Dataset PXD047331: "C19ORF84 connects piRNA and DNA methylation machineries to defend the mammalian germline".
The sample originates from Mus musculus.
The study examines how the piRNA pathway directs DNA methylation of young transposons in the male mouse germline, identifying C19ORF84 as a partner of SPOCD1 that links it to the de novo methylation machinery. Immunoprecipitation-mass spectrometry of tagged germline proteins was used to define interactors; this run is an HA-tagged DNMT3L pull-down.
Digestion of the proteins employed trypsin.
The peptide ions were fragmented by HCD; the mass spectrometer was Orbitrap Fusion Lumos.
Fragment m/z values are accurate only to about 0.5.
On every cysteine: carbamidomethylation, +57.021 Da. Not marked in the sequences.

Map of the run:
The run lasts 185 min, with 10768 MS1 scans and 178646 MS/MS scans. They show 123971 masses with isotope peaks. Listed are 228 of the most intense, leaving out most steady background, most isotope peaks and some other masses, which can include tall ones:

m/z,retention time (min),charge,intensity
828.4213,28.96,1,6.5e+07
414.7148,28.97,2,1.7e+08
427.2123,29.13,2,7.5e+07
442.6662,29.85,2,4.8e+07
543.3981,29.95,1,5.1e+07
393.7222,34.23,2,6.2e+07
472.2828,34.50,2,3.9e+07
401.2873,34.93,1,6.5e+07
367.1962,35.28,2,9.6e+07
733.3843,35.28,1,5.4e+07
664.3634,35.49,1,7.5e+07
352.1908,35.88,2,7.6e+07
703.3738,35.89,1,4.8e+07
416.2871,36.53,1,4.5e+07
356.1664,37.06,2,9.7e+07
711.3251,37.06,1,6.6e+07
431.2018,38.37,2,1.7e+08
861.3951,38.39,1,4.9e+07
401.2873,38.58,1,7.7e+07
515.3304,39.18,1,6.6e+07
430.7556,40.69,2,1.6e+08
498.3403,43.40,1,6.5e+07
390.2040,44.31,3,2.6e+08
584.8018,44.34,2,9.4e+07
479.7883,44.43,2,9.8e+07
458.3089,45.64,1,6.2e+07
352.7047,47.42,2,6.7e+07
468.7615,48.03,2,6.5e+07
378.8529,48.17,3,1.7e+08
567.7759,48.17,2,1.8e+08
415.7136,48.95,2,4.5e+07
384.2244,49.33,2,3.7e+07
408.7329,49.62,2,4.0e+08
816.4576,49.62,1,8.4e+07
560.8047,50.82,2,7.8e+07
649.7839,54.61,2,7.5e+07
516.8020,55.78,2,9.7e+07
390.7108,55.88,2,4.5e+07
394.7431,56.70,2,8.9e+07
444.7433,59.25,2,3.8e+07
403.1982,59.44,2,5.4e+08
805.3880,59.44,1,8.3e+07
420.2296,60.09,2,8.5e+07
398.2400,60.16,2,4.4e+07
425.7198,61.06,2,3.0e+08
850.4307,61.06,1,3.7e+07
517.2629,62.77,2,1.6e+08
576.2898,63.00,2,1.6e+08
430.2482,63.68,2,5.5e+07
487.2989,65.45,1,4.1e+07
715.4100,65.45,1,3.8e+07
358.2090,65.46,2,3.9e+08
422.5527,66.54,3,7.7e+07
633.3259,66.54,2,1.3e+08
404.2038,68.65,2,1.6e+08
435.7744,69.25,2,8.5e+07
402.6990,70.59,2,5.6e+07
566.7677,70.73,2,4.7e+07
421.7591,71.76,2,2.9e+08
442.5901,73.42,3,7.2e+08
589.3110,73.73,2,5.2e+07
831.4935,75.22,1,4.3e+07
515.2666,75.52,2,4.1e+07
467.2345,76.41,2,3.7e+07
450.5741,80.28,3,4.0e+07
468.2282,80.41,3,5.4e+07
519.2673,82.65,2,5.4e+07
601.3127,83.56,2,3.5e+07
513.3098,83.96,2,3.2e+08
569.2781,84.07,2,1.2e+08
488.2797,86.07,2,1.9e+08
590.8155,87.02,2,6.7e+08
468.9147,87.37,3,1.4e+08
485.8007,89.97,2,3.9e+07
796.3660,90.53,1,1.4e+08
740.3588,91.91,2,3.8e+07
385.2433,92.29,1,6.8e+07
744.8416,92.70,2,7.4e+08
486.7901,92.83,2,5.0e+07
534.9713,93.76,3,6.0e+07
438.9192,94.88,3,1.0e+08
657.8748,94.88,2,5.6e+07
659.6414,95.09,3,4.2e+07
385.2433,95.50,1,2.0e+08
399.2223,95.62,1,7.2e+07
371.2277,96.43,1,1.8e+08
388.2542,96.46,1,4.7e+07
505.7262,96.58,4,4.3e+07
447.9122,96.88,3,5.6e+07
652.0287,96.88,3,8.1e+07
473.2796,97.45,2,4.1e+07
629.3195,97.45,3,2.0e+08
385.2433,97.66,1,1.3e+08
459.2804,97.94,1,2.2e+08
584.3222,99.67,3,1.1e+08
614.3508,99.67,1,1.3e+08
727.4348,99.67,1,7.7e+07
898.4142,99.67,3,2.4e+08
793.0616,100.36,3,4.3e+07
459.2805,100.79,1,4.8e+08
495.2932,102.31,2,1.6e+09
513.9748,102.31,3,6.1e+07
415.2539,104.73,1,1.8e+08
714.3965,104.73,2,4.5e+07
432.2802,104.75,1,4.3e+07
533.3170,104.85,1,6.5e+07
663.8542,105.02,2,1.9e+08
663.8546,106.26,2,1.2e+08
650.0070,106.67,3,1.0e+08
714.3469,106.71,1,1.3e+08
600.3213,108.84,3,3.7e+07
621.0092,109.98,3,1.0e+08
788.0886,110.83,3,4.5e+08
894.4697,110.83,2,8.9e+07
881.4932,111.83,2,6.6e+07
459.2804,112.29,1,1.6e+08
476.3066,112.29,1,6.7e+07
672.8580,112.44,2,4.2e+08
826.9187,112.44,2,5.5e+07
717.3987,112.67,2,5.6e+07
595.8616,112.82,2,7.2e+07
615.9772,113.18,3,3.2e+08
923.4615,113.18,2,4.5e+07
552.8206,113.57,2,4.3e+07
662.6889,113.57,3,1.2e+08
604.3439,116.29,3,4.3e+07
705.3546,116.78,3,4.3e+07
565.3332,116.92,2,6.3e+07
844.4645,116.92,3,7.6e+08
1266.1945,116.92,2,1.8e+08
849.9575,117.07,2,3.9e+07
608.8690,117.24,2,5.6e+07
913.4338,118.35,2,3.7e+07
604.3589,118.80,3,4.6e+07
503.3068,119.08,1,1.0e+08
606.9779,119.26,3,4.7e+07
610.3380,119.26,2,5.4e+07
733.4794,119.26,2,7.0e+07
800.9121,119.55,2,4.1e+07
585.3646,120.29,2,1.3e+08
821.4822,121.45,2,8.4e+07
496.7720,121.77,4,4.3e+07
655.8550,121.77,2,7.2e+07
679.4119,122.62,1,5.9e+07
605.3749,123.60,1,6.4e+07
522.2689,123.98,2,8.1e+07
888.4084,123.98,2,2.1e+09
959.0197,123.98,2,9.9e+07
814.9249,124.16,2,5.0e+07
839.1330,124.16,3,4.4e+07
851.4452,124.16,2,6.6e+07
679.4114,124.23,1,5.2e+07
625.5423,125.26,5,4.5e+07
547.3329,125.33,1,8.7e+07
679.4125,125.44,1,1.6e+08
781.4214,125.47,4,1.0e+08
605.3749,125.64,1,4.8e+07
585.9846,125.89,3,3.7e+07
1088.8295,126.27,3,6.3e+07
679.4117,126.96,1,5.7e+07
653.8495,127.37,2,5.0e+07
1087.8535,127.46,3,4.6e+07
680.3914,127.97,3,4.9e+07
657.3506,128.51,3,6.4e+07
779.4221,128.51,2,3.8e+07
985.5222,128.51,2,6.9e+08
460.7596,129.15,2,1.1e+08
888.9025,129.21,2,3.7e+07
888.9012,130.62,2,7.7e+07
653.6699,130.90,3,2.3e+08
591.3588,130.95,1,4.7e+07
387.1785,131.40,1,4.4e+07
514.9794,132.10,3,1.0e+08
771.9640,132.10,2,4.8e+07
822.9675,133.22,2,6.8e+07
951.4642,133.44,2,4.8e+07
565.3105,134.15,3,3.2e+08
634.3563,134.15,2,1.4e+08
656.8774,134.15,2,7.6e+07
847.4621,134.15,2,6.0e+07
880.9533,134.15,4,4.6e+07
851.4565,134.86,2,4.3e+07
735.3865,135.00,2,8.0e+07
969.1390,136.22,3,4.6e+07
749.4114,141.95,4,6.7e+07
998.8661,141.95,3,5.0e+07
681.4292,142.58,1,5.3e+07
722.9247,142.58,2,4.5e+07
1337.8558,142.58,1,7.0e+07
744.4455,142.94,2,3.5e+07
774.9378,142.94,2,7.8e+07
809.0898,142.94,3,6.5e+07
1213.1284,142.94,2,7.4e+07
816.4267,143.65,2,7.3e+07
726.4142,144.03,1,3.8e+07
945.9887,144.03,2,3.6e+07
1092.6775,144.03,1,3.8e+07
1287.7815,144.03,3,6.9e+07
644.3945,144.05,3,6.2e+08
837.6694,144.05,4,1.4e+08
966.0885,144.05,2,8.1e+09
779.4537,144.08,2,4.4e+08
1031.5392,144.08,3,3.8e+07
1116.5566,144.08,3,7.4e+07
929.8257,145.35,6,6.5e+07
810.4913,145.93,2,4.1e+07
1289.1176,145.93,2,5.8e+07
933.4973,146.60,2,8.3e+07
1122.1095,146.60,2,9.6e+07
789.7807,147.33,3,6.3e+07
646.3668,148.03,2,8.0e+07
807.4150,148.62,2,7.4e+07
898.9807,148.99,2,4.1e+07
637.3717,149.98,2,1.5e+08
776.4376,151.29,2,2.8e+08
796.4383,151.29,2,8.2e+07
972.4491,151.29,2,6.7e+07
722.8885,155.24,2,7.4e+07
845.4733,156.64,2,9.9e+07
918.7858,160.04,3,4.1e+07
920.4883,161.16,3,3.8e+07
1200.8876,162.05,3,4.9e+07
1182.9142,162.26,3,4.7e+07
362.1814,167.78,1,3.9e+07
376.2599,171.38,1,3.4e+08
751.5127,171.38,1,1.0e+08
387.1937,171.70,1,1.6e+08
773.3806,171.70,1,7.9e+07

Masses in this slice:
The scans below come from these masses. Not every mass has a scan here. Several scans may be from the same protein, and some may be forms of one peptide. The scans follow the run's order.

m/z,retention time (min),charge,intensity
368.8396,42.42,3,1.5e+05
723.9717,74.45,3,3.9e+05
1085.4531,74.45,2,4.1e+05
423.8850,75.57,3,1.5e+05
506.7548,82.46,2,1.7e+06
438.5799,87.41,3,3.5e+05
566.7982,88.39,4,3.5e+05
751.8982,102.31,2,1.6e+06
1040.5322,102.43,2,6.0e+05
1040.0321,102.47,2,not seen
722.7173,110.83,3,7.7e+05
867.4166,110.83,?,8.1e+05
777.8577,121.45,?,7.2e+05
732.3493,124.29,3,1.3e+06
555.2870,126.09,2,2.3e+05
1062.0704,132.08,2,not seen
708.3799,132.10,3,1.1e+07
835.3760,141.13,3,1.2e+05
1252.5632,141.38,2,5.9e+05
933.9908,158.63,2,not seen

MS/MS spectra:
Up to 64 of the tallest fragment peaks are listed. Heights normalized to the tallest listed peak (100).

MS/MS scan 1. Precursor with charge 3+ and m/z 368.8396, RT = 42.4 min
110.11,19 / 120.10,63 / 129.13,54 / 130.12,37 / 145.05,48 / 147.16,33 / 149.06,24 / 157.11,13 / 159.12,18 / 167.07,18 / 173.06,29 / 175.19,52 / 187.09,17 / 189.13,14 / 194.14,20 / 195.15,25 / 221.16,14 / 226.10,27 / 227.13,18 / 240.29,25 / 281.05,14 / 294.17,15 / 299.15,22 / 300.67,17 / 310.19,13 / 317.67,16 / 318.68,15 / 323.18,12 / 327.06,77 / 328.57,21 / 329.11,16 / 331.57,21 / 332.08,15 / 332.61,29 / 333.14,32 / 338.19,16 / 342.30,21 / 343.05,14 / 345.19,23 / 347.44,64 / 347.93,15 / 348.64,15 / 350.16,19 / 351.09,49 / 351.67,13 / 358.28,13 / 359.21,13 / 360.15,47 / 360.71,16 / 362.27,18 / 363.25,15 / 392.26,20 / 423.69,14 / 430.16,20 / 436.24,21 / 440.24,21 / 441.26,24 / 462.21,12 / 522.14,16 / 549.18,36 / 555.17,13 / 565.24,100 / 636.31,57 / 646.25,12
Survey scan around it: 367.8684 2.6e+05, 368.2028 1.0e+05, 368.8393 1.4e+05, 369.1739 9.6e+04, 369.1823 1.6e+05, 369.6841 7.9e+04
Ion assignments: 147.16 = y1 +K; 294.17 = y2 +F; 441.26 = y3 +F; 195.15 = b2 +GH; 342.30 = b3 +M(+15.99); 240.29 = b4^2 +H; 332.61 = b6^2 +AN; 129.13 = y1-H2O; 167.07 = a2; 110.11 = immonium H; 120.10 = immonium F
Peptide call: GHM(+15.99)HANFFK 0.99

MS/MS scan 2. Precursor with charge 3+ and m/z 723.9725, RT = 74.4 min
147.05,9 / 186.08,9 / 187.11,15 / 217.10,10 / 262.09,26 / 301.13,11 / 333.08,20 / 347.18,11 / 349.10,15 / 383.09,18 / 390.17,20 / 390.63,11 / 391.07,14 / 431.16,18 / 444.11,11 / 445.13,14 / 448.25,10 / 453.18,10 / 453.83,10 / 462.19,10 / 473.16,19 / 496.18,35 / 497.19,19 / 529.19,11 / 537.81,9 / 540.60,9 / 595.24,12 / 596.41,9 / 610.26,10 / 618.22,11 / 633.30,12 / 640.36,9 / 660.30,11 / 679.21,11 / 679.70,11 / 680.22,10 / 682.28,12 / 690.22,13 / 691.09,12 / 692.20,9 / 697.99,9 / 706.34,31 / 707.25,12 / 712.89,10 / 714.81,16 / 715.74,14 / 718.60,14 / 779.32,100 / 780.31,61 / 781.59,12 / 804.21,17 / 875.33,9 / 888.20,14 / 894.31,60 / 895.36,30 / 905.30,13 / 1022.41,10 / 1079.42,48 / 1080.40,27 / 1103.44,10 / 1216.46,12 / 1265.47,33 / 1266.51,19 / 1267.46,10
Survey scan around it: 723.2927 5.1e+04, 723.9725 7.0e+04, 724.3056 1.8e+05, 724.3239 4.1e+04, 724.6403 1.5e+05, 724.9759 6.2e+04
Ion assignments: 147.05 = y1 +K; 262.09 = y2 +D; 349.10 = y3 +S; 496.18 = y4 +F; 595.24 = y5 +V; 682.28 = y6 +S; 779.32 = y7 +P; 390.17 = y7^2; 894.31 = y8 +D; 1022.41 = y9 +Q; 1079.42 = y10 +G; 1265.47 = y12 +GE; 633.30 = y12^2; 333.08 = b3 +M(+15.99)NA; 462.19 = b4 +E; 690.22 = b6 +NN; 804.21 = b7 +N; 905.30 = b8 +T; 444.11 = b4-H2O; 888.20 = b8-NH3; 780.31 = y7 M+1; 895.36 = y8 M+1; 1080.40 = y10 M+1; 1266.51 = y12 M+1
Peptide call: M(+15.99)NAENNNTGEGQDPSVFSDK 0.99

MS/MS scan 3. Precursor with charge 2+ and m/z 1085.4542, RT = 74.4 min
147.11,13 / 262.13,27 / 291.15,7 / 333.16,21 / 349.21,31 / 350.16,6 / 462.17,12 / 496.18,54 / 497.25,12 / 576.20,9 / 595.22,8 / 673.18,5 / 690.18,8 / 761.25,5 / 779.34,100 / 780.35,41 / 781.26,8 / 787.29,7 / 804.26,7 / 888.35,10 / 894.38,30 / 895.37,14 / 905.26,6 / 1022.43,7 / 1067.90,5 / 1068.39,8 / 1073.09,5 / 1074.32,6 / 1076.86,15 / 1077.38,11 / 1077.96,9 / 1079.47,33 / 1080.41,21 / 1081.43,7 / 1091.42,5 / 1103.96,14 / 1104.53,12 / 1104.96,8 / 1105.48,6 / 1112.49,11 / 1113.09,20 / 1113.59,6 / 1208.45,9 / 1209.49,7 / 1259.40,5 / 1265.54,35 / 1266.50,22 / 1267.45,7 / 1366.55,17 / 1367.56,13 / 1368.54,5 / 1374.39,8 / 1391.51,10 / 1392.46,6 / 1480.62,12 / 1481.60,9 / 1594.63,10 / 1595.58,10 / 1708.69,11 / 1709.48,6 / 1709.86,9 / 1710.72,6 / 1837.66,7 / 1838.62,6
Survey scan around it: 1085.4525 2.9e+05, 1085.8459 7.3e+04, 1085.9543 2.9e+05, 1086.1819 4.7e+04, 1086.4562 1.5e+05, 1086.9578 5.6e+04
Same neutral mass as scan 2, in a different charge state and at about the same time. Shared peaks include scan 2's y3, y4, y5, y7, y8, y9, y10 and y12.
Ion assignments: 147.11 = y1 +K; 349.21 = y3 +SD; 496.18 = y4 +F; 595.22 = y5 +V; 779.34 = y7 +PS; 894.38 = y8 +D; 1022.43 = y9 +Q; 1079.47 = y10 +G; 1208.45 = y11 +E; 1265.54 = y12 +G; 1366.55 = y13 +T; 1480.62 = y14 +N; 1594.63 = y15 +N; 1708.69 = y16 +N; 1837.66 = y17 +E; 333.16 = b3 +M(+15.99)NA; 462.17 = b4 +E; 576.20 = b5 +N; 690.18 = b6 +N; 804.26 = b7 +N; 905.26 = b8 +T; 1091.42 = b10 +GE; 1391.51 = b13 +GQD; 761.25 = y7-H2O; 673.18 = b6-NH3; 787.29 = b7-NH3; 888.35 = b8-NH3; 1074.32 = b10-NH3; 1259.40 = b12-NH3; 1374.39 = b13-NH3; 262.13 = y2 or b2; 1077.38 = precursor-NH3^2; 350.16 = y3 M+1; 497.25 = y4 M+1; 780.35 = y7 M+1; 895.37 = y8 M+1; 1080.41 = y10 M+1; 1209.49 = y11 M+1; 1266.50 = y12 M+1; 1367.56 = y13 M+1; 1392.46 = b13 M+1; 1481.60 = y14 M+1; 1595.58 = y15 M+1; 1838.62 = y17 M+1
Peptide call: M(+15.99)NAENNNTGEGQDPSVFSDK 0.99

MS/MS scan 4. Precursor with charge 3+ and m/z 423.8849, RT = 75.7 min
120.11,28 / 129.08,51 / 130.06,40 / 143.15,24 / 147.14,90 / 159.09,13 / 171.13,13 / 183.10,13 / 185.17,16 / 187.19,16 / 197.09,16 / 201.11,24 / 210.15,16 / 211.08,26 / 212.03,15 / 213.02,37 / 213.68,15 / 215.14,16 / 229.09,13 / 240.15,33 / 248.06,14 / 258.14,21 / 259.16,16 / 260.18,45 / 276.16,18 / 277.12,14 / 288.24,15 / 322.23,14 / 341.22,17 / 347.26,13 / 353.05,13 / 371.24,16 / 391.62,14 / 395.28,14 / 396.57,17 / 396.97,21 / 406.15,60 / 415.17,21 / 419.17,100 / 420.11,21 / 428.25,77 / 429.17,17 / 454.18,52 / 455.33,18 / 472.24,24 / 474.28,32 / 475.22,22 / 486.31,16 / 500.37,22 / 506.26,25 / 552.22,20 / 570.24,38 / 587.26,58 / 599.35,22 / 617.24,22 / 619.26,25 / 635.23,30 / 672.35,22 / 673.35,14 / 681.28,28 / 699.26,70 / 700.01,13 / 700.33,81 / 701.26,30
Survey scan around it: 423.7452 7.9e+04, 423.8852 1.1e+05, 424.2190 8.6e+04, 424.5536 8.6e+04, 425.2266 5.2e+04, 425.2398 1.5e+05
Ion assignments: 147.14 = y1 +K; 276.16 = y2 +E; 570.24 = y4 +M(+15.99)F; 699.26 = y5 +E; 258.14 = b2 +EK; 472.24 = b4 +TL; 700.33 = b6 +VE; 129.08 = y1-H2O; 552.22 = y4-H2O; 240.15 = b2-H2O; 120.11 = immonium F; 701.26 = b6 M+1
Peptide call: EKTLVEM(+15.99)FEK 0.99

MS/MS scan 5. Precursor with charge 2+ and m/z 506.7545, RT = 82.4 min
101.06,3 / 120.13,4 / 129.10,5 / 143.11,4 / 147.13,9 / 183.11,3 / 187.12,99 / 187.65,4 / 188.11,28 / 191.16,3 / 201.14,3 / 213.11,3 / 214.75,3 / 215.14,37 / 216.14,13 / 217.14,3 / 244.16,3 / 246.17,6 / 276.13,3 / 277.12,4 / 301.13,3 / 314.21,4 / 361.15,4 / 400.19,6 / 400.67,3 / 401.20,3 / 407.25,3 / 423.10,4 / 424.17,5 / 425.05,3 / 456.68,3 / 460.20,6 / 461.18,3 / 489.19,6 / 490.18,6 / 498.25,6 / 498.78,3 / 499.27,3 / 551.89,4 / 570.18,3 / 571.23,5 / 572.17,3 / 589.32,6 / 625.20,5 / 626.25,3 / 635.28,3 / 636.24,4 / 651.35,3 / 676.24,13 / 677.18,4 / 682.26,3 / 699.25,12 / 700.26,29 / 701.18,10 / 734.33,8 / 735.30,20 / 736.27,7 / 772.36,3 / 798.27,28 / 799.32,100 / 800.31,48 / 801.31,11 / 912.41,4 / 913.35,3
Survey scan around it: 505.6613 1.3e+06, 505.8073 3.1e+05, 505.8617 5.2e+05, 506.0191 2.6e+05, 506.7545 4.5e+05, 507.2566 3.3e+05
Compared with scan 4, the neutral mass is about 257.14 Da lighter. The peaks in common include that scan's y1, y2, y4 and y5. Moved by the same mass: that scan's b4 to 215.14 (b2 here).
Ion assignments: 147.13 = y1 +K; 276.13 = y2 +E; 423.10 = y3 +F; 570.18 = y4 +M(+15.99); 699.25 = y5 +E; 798.27 = y6 +V; 215.14 = b2 +TL; 314.21 = b3 +V; 129.10 = y1-H2O; 682.26 = y5-NH3; 187.12 = a2; 120.13 = immonium F
Peptide call: TLVEM(+15.99)FEK 0.99

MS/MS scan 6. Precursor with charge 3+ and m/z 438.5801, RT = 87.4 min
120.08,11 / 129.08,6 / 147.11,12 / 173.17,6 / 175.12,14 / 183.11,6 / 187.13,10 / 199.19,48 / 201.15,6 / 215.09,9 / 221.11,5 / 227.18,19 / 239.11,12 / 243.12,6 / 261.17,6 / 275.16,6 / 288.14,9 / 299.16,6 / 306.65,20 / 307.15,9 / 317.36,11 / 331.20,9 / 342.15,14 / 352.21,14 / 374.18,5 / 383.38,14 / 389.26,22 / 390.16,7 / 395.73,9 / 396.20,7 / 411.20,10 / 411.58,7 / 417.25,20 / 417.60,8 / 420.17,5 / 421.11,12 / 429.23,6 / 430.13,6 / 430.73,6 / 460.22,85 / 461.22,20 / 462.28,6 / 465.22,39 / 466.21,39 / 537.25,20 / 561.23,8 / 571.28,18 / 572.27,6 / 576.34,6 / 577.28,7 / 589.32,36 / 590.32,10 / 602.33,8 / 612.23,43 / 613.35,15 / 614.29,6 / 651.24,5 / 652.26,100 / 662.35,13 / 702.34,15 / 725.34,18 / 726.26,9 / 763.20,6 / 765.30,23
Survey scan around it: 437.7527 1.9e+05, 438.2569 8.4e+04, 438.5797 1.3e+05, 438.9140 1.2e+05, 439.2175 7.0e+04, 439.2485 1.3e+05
Ion assignments: 175.12 = y1 +R; 288.14 = y2 +I; 389.26 = y3 +T; 460.22 = y4 +A; 589.32 = y5 +E; 702.34 = y6 +L; 239.11 = b2 +TH; 120.08 = b2^2; 352.21 = b3 +L; 465.22 = b4 +L; 612.23 = b5 +M(+15.99); 306.65 = b5^2; 725.34 = b6 +L; 571.28 = y5-H2O; 221.11 = b2-H2O; 561.23 = b10-H2O^2; 390.16 = y3 M+1; 461.22 = y4 M+1; 590.32 = y5 M+1; 613.35 = b5 M+1; 726.26 = b6 M+1
Peptide call: THLLM(+15.99)LEATIR 0.99

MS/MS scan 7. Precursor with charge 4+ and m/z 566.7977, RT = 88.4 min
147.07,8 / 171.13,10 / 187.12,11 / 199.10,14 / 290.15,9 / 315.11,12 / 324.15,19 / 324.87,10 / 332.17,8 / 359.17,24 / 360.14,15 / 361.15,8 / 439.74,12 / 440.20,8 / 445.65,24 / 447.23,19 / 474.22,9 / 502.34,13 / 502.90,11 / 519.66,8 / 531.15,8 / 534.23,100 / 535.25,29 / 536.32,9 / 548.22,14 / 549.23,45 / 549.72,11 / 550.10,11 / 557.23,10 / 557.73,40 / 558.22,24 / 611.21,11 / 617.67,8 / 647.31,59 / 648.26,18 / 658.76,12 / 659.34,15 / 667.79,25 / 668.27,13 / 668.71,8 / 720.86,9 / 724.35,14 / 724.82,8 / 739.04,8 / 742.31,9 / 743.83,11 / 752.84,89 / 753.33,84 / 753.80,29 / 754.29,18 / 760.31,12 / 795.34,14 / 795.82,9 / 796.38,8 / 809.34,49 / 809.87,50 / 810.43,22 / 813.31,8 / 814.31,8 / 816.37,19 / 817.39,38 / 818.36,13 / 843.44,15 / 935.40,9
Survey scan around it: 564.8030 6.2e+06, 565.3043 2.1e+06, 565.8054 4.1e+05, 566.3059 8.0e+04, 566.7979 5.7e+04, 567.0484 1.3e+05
Ion assignments: 147.07 = y1 +K; 332.17 = y3 +QG; 447.23 = y4 +D; 534.23 = y5 +S; 647.31 = y6 +L; 324.15 = y6^2; 760.31 = y7 +L; 817.39 = y8 +G; 315.11 = b3 +GKE; 549.23 = b5 +FS; 667.79 = b12^2; 724.35 = b13^2 +L; 752.84 = b14^2 +G; 809.87 = b15^2 +L; 187.12 = y2-NH3; 535.25 = y5 M+1; 648.26 = y6 M+1; 818.36 = y8 M+1
Peptide call: GKEFSGRPQM(+15.99)VTLGLLSDQGK 0.99

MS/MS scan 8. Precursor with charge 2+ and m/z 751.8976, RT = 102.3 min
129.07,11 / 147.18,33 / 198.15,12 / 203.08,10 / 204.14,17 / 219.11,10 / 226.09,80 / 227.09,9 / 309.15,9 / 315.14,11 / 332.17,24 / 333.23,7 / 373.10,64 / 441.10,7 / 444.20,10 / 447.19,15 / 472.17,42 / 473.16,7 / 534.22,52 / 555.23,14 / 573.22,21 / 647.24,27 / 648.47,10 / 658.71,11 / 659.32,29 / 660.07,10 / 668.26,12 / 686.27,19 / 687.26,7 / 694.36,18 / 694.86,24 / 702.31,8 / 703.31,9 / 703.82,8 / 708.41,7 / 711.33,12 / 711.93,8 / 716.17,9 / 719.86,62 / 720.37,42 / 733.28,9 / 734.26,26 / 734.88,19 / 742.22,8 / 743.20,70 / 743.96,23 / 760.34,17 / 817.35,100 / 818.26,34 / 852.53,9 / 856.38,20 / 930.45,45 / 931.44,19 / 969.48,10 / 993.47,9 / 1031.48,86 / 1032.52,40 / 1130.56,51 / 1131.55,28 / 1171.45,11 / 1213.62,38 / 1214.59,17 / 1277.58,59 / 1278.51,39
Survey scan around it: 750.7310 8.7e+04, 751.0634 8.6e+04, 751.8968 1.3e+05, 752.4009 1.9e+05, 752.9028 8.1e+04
Relative to scan 7, the neutral mass is about 761.38 Da lighter. The peaks in common include that scan's y1, y3, y4, y5, y6, y7 and y8.
Ion assignments: 147.18 = y1 +K; 204.14 = y2 +G; 332.17 = y3 +Q; 447.19 = y4 +D; 534.22 = y5 +S; 647.24 = y6 +L; 760.34 = y7 +L; 817.35 = y8 +G; 930.45 = y9 +L; 1031.48 = y10 +T; 1130.56 = y11 +V; 1277.58 = y12 +M(+15.99); 703.31 = y13^2 +Q; 226.09 = b2 +PQ; 373.10 = b3 +M(+15.99); 472.17 = b4 +V; 573.22 = b5 +T; 686.27 = b6 +L; 856.38 = b8 +GL; 969.48 = b9 +L; 1171.45 = b11 +SD; 129.07 = y1-H2O; 315.14 = y3-NH3; 742.22 = y7-H2O; 555.23 = b5-H2O; 668.26 = b6-H2O; 198.15 = a2; 444.20 = a4; 473.16 = b4 M+1; 687.26 = b6 M+1; 818.26 = y8 M+1; 931.44 = y9 M+1; 1032.52 = y10 M+1; 1131.55 = y11 M+1; 1278.51 = y12 M+1
Peptide call: PQM(+15.99)VTLGLLSDQGK 0.99

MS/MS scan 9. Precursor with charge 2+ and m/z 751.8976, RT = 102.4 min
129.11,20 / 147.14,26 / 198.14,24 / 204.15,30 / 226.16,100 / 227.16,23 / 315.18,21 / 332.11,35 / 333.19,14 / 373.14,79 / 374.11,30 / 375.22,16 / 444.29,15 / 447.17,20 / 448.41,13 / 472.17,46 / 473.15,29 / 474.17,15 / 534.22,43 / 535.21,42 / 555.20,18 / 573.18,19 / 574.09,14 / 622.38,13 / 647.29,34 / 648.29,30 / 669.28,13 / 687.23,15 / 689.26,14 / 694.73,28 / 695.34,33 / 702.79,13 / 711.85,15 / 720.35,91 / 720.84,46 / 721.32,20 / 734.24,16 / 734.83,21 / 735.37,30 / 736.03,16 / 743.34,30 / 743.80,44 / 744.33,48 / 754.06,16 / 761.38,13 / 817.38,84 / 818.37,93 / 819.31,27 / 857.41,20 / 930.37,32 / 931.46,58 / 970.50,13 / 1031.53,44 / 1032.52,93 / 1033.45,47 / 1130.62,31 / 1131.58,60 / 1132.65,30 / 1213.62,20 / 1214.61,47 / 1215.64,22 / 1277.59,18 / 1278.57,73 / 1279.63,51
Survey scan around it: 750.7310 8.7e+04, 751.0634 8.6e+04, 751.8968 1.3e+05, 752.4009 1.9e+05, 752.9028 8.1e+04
The same precursor as scan 8 and at about the same time. Shared peaks include that scan's y4, y5, y6, y8, y9, y10, y11 and y12.
Ion assignments: 147.14 = y1 +K; 204.15 = y2 +G; 332.11 = y3 +Q; 447.17 = y4 +D; 534.22 = y5 +S; 647.29 = y6 +L; 817.38 = y8 +GL; 930.37 = y9 +L; 1031.53 = y10 +T; 1130.62 = y11 +V; 1277.59 = y12 +M(+15.99); 226.16 = b2 +PQ; 373.14 = b3 +M(+15.99); 472.17 = b4 +V; 573.18 = b5 +T; 129.11 = y1-H2O; 315.18 = y3-NH3; 555.20 = b5-H2O; 669.28 = b6-NH3; 198.14 = a2; 444.29 = a4; 743.80 = precursor-NH3^2
Peptide call: PQM(+15.99)VTLGLLSDQGK 0.99

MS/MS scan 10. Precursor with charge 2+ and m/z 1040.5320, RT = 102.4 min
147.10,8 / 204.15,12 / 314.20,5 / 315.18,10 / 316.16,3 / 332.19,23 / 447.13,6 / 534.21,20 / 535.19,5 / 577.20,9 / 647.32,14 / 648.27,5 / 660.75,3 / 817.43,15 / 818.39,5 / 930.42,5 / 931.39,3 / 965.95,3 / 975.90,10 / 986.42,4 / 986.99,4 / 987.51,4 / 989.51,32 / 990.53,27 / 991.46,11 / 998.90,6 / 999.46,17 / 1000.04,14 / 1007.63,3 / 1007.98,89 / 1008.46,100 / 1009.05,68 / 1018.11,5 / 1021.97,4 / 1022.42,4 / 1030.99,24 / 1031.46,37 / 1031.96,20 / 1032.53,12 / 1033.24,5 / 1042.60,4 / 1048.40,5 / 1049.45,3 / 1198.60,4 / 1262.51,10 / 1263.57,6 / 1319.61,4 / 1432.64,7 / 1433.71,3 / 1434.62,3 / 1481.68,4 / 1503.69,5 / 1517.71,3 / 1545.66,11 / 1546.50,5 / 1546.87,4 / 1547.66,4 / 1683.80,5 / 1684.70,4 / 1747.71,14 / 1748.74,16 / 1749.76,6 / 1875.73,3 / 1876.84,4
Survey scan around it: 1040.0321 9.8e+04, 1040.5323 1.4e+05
Ion assignments: 147.10 = y1 +K; 204.15 = y2 +G; 332.19 = y3 +Q; 447.13 = y4 +D; 534.21 = y5 +S; 647.32 = y6 +L; 817.43 = y8 +GL; 930.42 = y9 +L; 975.90 = y18^2; 577.20 = b5; 1048.40 = b9; 1262.51 = b11 +TL; 1319.61 = b12 +G; 1432.64 = b13 +L; 1545.66 = b14 +L; 1747.71 = b16 +SD; 314.20 = y3-H2O; 315.18 = y3-NH3; 1517.71 = a14; 1030.99 = precursor-H2O^2; 535.19 = y5 M+1; 648.27 = y6 M+1; 818.39 = y8 M+1; 1049.45 = b9 M+1; 1263.57 = b11 M+1; 1433.71 = b13 M+1; 1546.50 = b14 M+1; 1748.74 = b16 M+1
Peptide call: EFSGRPQM(+15.99)VTLGLLSDQGK via the M+1 peak 0.75; EFSGRP(+15.99)QMVTLGLLSDQGK via the M+1 peak 0.20

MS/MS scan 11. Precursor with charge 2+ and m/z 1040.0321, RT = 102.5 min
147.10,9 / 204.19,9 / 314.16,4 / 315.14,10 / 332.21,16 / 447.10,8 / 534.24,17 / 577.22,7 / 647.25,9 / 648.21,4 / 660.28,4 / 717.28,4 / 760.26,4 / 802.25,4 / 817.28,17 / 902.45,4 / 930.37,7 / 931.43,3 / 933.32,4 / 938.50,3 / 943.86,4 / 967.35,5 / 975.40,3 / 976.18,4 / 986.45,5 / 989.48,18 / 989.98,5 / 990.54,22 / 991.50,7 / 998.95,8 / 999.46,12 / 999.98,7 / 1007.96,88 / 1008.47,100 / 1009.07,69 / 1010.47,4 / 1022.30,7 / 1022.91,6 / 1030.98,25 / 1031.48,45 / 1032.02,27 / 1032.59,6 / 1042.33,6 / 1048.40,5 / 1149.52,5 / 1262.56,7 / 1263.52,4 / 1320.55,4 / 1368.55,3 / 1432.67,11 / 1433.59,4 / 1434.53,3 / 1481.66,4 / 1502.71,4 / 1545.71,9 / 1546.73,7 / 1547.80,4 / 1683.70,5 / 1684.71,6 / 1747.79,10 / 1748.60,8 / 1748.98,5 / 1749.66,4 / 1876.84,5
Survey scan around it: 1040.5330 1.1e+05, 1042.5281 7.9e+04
Relative to scan 7, this peptide measures about 185.11 Da lighter. Shared peaks include scan 7's y1, y3, y4, y5, y6, y7 and y8.
Ion assignments: 147.10 = y1 +K; 204.19 = y2 +G; 332.21 = y3 +Q; 447.10 = y4 +D; 534.24 = y5 +S; 647.25 = y6 +L; 760.26 = y7 +L; 817.28 = y8 +G; 930.37 = y9 +L; 1031.48 = y10 +T; 1502.71 = y14; 975.40 = y18^2; 577.22 = b5; 802.25 = b7 +PQ; 1048.40 = b9 +M(+15.99)V; 1149.52 = b10 +T; 1262.56 = b11 +L; 1432.67 = b13 +GL; 1545.71 = b14 +L; 1747.79 = b16 +SD; 314.16 = y3-H2O; 315.14 = y3-NH3; 1030.98 = precursor-H2O^2; 648.21 = y6 M+1; 1263.52 = b11 M+1; 1433.59 = b13 M+1; 1546.73 = b14 M+1; 1748.60 = b16 M+1
Peptide call: EFSGRPQM(+15.99)VTLGLLSDQGK 0.99

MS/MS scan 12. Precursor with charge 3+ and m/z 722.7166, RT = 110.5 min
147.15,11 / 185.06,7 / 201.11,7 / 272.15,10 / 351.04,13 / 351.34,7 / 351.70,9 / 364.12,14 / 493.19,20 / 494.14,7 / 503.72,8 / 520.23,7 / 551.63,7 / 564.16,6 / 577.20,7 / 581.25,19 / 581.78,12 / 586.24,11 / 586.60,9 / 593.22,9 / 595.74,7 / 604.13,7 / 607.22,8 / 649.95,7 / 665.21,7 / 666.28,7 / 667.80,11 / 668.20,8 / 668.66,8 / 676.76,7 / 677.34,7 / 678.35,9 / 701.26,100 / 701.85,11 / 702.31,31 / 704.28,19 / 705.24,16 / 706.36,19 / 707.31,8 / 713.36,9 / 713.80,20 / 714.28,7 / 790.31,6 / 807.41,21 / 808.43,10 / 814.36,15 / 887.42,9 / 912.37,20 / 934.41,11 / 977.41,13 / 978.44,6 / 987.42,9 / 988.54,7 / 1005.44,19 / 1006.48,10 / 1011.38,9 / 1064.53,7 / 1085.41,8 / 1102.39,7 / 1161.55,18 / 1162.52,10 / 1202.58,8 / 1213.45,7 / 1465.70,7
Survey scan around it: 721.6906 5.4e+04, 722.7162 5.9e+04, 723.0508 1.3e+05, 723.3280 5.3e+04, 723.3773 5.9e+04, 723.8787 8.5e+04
Ion assignments: 272.15 = y2 +PR; 604.13 = y6; 701.26 = y7 +P; 351.34 = y7^2; 814.36 = y8 +L; 977.41 = y9 +Y; 1064.53 = y10 +S; 1161.55 = y11 +P; 581.25 = y11^2; 912.37 = y17^2; 593.22 = b6; 706.36 = b7 +I; 807.41 = b8 +T; 1005.44 = b10 +PT; 503.72 = b10^2; 551.63 = b11^2 +P; 595.74 = b12^2 +S; 677.34 = b13^2 +Y; 1465.70 = b14 +L; 887.42 = b9-NH3; 667.80 = b13-H2O^2; 678.35 = a7; 586.24 = y6-H2O or b12-H2O^2; 987.42 = b20-H2O^2 or b10-H2O; 707.31 = b7 M+1; 808.43 = b8 M+1; 978.44 = y9 M+1; 1006.48 = b10 M+1; 1162.52 = y11 M+1
Peptide call: PTGSHLITPTPSYLPFGAGPR 0.99

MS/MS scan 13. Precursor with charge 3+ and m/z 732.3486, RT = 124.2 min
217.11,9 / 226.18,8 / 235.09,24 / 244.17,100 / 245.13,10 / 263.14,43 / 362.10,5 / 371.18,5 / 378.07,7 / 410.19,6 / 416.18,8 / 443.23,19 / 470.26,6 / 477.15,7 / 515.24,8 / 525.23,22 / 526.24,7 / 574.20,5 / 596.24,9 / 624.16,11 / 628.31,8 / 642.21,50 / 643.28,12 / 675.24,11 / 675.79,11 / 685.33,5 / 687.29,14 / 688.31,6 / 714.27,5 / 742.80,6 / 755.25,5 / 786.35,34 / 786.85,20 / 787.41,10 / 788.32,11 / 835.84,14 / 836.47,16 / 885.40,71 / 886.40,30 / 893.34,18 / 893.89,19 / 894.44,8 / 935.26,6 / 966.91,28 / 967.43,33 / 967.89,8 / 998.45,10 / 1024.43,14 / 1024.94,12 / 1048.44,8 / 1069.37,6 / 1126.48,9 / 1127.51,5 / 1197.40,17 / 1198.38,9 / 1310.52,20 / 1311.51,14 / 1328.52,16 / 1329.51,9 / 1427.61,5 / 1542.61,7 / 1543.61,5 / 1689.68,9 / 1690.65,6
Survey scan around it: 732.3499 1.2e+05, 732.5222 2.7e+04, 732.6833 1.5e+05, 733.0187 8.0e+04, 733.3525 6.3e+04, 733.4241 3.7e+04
Ion assignments: 244.17 = y2 +PK; 416.18 = y4 +GD; 515.24 = y5 +V; 628.31 = y6 +L; 788.32 = y7 +C; 885.40 = y8 +P; 443.23 = y8^2; 998.45 = y9 +L; 1126.48 = y10 +Q; 685.33 = y12^2 +DK; 742.80 = y13^2 +D; 786.35 = y14^2 +S; 835.84 = y15^2 +V; 893.89 = y16^2 +D; 966.91 = y17^2 +F; 1024.43 = y18^2 +D; 263.14 = b2 +FD; 410.19 = b3 +F; 525.23 = b4 +D; 624.16 = b5 +V; 1069.37 = b9; 1197.40 = b10 +Q; 1310.52 = b11 +L; 226.18 = y2-H2O; 235.09 = a2; 596.24 = a5 or y16^3; 886.40 = y8 M+1; 1127.51 = y10 M+1; 1198.38 = b10 M+1; 1311.51 = b11 M+1
Peptide call: FDFDVSDDKQLPCLVGDPK 0.99

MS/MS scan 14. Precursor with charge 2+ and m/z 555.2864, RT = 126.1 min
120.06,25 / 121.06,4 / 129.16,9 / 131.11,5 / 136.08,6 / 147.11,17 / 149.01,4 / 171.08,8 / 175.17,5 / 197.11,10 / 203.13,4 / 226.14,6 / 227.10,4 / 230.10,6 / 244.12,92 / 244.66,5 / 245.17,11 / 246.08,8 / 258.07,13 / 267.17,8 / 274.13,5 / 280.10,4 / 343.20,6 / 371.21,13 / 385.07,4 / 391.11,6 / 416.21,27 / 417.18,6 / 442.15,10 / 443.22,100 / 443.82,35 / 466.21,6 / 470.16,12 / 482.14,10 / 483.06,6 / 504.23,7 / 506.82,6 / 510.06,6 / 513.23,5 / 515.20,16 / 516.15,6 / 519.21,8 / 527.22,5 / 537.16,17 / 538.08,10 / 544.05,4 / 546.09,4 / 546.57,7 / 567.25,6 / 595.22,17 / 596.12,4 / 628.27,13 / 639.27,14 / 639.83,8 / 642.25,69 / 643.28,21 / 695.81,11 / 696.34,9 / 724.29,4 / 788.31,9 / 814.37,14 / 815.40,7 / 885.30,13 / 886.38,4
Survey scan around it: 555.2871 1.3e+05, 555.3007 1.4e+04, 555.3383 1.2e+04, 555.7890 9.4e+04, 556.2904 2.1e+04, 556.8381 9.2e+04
Compared with scan 13, this peptide measures about 1085.47 Da lighter. Shared peaks include scan 13's y2, y4, y5, y6, y7, y8 and y8^2.
Ion assignments: 147.11 = y1 +K; 244.12 = y2 +P; 416.21 = y4 +GD; 515.20 = y5 +V; 258.07 = y5^2; 628.27 = y6 +L; 788.31 = y7 +C; 885.30 = y8 +P; 443.22 = y8^2; 482.14 = b4; 595.22 = b5 +L; 226.14 = y2-H2O; 197.11 = a2; 567.25 = a5; 417.18 = y4 M+1; 516.15 = y5 M+1; 596.12 = b5 M+1; 886.38 = y8 M+1
Peptide call: (-17.03)-QLPCLVGDPK 0.99

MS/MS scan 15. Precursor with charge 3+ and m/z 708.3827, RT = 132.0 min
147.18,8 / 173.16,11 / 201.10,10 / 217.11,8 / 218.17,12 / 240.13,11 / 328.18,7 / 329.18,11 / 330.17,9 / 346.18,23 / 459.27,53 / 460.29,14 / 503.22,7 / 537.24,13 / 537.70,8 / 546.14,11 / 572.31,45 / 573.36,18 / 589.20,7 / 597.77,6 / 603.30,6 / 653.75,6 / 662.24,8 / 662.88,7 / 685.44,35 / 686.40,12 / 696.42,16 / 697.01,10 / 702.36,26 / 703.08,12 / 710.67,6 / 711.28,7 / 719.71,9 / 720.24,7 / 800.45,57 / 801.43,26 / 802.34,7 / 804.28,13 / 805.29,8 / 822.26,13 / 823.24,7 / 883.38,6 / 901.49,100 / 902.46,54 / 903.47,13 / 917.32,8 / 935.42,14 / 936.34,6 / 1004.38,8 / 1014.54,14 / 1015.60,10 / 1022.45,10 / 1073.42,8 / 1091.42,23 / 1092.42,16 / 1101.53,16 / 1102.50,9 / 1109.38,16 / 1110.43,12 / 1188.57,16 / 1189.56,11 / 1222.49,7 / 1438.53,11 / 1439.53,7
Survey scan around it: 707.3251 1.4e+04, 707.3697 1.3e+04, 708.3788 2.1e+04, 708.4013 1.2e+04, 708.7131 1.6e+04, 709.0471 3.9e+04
Ion assignments: 147.18 = y1 +K; 218.17 = y2 +A; 346.18 = y3 +Q; 459.27 = y4 +I; 572.31 = y5 +L; 685.44 = y6 +I; 800.45 = y7 +D; 901.49 = y8 +T; 1014.54 = y9 +L; 1101.53 = y10 +S; 1188.57 = y11 +S; 822.26 = b7; 935.42 = b8 +L; 1022.45 = b9 +S; 1109.38 = b10 +S; 1222.49 = b11 +L; 662.24 = b12^2 +T; 1438.53 = b13 +D; 719.71 = b13^2; 201.10 = y2-NH3; 328.18 = y3-H2O; 329.18 = y3-NH3; 883.38 = y8-H2O; 240.13 = b2-H2O; 589.20 = b5-NH3; 804.28 = b7-H2O; 917.32 = b8-H2O; 1004.38 = b9-H2O; 1091.42 = b10-H2O; 546.14 = b10-H2O^2; 702.36 = precursor-H2O^3; 460.29 = y4 M+1; 573.36 = y5 M+1; 686.40 = y6 M+1; 801.43 = y7 M+1; 823.24 = b7 M+1; 902.46 = y8 M+1; 936.34 = b8 M+1; 1015.60 = y9 M+1; 1092.42 = b10-H2O M+1; 1102.50 = y10 M+1; 1110.43 = b10 M+1; 1189.56 = y11 M+1; 1439.53 = b13 M+1
Peptide call: EKFNSESLSSLTDILIQAK 0.99

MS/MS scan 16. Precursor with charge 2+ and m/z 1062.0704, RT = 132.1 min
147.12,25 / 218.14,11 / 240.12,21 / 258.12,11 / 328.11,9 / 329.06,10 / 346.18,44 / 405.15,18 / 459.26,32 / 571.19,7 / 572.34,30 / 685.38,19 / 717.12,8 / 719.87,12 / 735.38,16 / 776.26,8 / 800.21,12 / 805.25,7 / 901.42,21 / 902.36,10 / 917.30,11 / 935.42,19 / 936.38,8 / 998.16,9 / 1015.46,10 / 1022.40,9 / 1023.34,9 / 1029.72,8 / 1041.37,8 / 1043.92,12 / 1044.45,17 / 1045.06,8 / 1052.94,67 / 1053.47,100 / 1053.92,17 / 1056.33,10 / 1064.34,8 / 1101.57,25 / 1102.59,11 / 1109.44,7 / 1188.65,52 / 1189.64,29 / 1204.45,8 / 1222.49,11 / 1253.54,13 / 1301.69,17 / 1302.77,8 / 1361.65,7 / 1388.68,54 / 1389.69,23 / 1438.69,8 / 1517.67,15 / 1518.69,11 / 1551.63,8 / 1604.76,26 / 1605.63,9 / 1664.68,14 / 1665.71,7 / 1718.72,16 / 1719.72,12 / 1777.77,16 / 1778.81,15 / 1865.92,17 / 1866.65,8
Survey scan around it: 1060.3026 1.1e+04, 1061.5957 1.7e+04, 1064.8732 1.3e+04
Same neutral mass as scan 15, at another charge and at about the same time. The peaks in common include scan 15's y2, y3, y4, y5, y6, y8, y10 and y11.
Ion assignments: 147.12 = y1 +K; 218.14 = y2 +A; 346.18 = y3 +Q; 459.26 = y4 +I; 572.34 = y5 +L; 685.38 = y6 +I; 901.42 = y8 +TD; 1101.57 = y10 +SL; 1188.65 = y11 +S; 1301.69 = y12 +L; 1388.68 = y13 +S; 1517.67 = y14 +E; 1604.76 = y15 +S; 1718.72 = y16 +N; 1865.92 = y17 +F; 258.12 = b2 +EK; 405.15 = b3 +F; 735.38 = b6 +NSE; 935.42 = b8 +SL; 1022.40 = b9 +S; 1109.44 = b10 +S; 1222.49 = b11 +L; 1438.69 = b13 +TD; 719.87 = b13^2; 1551.63 = b14 +I; 1664.68 = b15 +L; 1777.77 = b16 +I; 328.11 = y3-H2O; 329.06 = y3-NH3; 240.12 = b2-H2O; 717.12 = b6-H2O; 805.25 = b7-NH3; 917.30 = b8-H2O; 1204.45 = b11-H2O; 1053.47 = precursor-H2O^2; 902.36 = y8 M+1; 936.38 = b8 M+1; 1102.59 = y10 M+1; 1189.64 = y11 M+1; 1302.77 = y12 M+1; 1389.69 = y13 M+1; 1518.69 = y14 M+1; 1605.63 = y15 M+1; 1665.71 = b15 M+1; 1719.72 = y16 M+1; 1778.81 = b16 M+1
Peptide call: EKFNSESLSSLTDILIQAK 0.99

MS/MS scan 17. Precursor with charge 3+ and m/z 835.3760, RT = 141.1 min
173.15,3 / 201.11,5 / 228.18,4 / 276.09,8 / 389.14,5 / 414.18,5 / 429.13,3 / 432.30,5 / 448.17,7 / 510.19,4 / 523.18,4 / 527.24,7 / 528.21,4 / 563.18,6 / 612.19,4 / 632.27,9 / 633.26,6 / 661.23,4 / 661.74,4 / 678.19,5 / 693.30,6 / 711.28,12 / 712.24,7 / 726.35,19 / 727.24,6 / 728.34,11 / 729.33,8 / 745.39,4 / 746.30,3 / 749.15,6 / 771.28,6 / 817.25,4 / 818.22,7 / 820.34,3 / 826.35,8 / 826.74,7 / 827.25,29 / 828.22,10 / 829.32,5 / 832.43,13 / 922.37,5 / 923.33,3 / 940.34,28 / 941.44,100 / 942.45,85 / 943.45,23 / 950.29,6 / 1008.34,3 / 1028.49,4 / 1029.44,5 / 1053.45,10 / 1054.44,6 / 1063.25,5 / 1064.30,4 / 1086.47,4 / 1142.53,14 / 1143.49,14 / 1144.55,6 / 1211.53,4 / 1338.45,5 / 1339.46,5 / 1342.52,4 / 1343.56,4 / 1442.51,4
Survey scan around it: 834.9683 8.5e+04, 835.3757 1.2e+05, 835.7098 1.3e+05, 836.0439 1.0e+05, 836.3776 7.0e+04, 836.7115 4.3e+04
Ion assignments: 448.17 = y4; 563.18 = y5 +D; 827.25 = y7 +TY; 414.18 = y7^2; 940.34 = y8 +L; 1053.45 = y9 +I; 527.24 = y9^2; 678.19 = b5; 749.15 = b6 +A; 950.29 = b8 +NS; 1063.25 = b9 +L; 612.19 = b10^2 +C; 1338.45 = b11 +D; 632.27 = y11-H2O^2; 726.35 = b12^2 or y6; 828.22 = y7 M+1; 1054.44 = y9 M+1; 1064.30 = b9 M+1; 1339.46 = b11 M+1
Peptide call: M(+15.99)ICQEANSLCDLILTYDGESR 0.99

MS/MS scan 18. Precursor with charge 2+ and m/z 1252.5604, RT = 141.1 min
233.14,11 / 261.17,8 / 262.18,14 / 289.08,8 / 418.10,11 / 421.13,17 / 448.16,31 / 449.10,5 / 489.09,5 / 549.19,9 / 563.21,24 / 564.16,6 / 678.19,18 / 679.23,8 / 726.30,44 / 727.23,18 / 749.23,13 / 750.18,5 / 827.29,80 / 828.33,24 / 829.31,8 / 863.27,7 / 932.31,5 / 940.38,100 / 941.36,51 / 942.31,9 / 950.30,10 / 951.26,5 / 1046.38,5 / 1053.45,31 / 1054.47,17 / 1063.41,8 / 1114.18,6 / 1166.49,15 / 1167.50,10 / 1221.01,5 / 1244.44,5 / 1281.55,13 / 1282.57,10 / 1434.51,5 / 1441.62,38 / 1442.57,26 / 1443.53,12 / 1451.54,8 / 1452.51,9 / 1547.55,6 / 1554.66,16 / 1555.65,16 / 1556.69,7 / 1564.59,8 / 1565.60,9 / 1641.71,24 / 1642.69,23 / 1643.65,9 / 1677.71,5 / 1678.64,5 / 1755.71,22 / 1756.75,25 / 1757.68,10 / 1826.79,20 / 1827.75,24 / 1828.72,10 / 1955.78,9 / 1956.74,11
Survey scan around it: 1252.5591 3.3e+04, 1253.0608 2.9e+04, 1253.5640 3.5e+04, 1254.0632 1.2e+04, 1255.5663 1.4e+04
Same neutral mass as scan 17, at another charge and at about the same time. Recurring here: scan 17's b6, b8, b9, y4, y5, y7, y8 and y9.
Ion assignments: 262.18 = y2 +SR; 448.16 = y4 +GE; 563.21 = y5 +D; 726.30 = y6 +Y; 827.29 = y7 +T; 940.38 = y8 +L; 1053.45 = y9 +I; 1166.49 = y10 +L; 1281.55 = y11 +D; 1441.62 = y12 +C; 1554.66 = y13 +L; 1641.71 = y14 +S; 1755.71 = y15 +N; 1826.79 = y16 +A; 1955.78 = y17 +E; 261.17 = b2 +M(+15.99)I; 421.13 = b3 +C; 549.19 = b4 +Q; 678.19 = b5 +E; 749.23 = b6 +A; 863.27 = b7 +N; 950.30 = b8 +S; 1063.41 = b9 +L; 1451.54 = b12 +CDL; 1564.59 = b13 +I; 1677.71 = b14 +L; 932.31 = b8-H2O; 1046.38 = b9-NH3; 1434.51 = b12-NH3; 1547.55 = b13-NH3; 233.14 = a2; 1244.44 = precursor-NH3^2; 449.10 = y4 M+1; 564.16 = y5 M+1; 679.23 = b5 M+1; 727.23 = y6 M+1; 750.18 = b6 M+1; 828.33 = y7 M+1; 941.36 = y8 M+1; 951.26 = b8 M+1; 1054.47 = y9 M+1; 1167.50 = y10 M+1; 1282.57 = y11 M+1; 1442.57 = y12 M+1; 1452.51 = b12 M+1; 1555.65 = y13 M+1; 1565.60 = b13 M+1; 1642.69 = y14 M+1; 1678.64 = b14 M+1; 1756.75 = y15 M+1; 1827.75 = y16 M+1; 1956.74 = y17 M+1
Peptide call: M(+15.99)ICQEANSLCDLILTYDGESR 0.99

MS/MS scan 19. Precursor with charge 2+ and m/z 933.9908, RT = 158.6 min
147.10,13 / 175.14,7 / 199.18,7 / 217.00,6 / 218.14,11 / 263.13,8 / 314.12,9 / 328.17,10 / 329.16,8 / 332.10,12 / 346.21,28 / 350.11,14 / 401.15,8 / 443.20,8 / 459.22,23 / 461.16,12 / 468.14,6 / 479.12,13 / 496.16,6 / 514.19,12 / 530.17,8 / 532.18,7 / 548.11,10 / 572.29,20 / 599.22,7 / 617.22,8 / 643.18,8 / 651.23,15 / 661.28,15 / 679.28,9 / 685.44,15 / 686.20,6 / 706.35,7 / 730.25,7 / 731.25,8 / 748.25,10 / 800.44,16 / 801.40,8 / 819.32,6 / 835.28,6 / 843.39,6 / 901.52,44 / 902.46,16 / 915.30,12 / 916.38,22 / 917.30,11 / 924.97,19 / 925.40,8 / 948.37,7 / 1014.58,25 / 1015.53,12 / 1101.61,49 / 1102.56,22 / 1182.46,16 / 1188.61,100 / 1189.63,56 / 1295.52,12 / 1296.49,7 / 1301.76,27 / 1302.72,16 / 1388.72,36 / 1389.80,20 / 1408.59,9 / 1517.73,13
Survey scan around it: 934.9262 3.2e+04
Against scan 16, this peptide measures about 256.16 Da lighter. Recurring here: that scan's y5, y6, y8, y10, y11, y12, y13 and y14. Shifted by that mass: scan 16's b6 to 479.12 (b4 here), b8 to 679.28 (b6 here), b13 to 1182.46 (b11 here), b14 to 1295.52 (b12 here), b15 to 1408.59 (b13 here).
Ion assignments: 147.10 = y1 +K; 218.14 = y2 +A; 346.21 = y3 +Q; 459.22 = y4 +I; 572.29 = y5 +L; 685.44 = y6 +I; 800.44 = y7 +D; 901.52 = y8 +T; 1014.58 = y9 +L; 1101.61 = y10 +S; 1188.61 = y11 +S; 1301.76 = y12 +L; 1388.72 = y13 +S; 1517.73 = y14 +E; 263.13 = b2 +FN(+0.98); 350.11 = b3 +S; 479.12 = b4 +E; 679.28 = b6 +SL; 1182.46 = b11; 1295.52 = b12 +I; 1408.59 = b13 +L; 328.17 = y3-H2O; 332.10 = b3-H2O; 461.16 = b4-H2O; 548.11 = b5-H2O; 661.28 = b6-H2O; 748.25 = b7-H2O; 835.28 = b8-H2O; 948.37 = b9-H2O; 651.23 = a6; 924.97 = precursor-H2O^2; 801.40 = y7 M+1; 902.46 = y8 M+1; 1015.53 = y9 M+1; 1102.56 = y10 M+1; 1189.63 = y11 M+1; 1296.49 = b12 M+1; 1302.72 = y12 M+1; 1389.80 = y13 M+1
Peptide call: FN(+0.98)SESLSSLTDILIQAK 0.98

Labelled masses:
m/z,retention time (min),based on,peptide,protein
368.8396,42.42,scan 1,GHM(+15.99)HANFFK,Cyp17a1
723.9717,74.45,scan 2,M(+15.99)NAENNNTGEGQDPSVFSDK,Cyp17a1
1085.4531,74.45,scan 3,M(+15.99)NAENNNTGEGQDPSVFSDK,Cyp17a1
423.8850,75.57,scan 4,EKTLVEM(+15.99)FEK,Cyp17a1
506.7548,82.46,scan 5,TLVEM(+15.99)FEK,Cyp17a1
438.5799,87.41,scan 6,THLLM(+15.99)LEATIR,Cyp17a1
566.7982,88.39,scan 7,GKEFSGRPQM(+15.99)VTLGLLSDQGK,Cyp17a1
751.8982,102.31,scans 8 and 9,PQM(+15.99)VTLGLLSDQGK,Cyp17a1
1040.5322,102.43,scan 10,EFSGRPQM(+15.99)VTLGLLSDQGK via the M+1 peak (site uncertain),Cyp17a1
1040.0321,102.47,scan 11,EFSGRPQM(+15.99)VTLGLLSDQGK,Cyp17a1
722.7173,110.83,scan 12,PTGSHLITPTPSYLPFGAGPR,Cyp17a1
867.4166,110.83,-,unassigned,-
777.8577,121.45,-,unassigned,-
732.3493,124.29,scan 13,FDFDVSDDKQLPCLVGDPK,Cyp17a1
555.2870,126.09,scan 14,(-17.03)-QLPCLVGDPK,Cyp17a1
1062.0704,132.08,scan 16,EKFNSESLSSLTDILIQAK,Cyp17a1
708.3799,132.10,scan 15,EKFNSESLSSLTDILIQAK,Cyp17a1
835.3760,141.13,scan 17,M(+15.99)ICQEANSLCDLILTYDGESR,Cyp17a1
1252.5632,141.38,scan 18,M(+15.99)ICQEANSLCDLILTYDGESR,Cyp17a1
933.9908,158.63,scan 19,FN(+0.98)SESLSSLTDILIQAK,Cyp17a1

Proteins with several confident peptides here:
- Scans 1, 2, 3, 4, 5, 6, 7, 8, 9, 10, 11, 12, 13, 14, 15, 16, 17, 18 and 19: 14 peptides of Steroid 17-alpha-hydroxylase/17,20 lyase (Cyp17a1, P27786). These scans cover residues 47-55, 90-110, 144-164, 239-248, 251-289, 347-357, 419-439 and 462-480 of its 507 residues.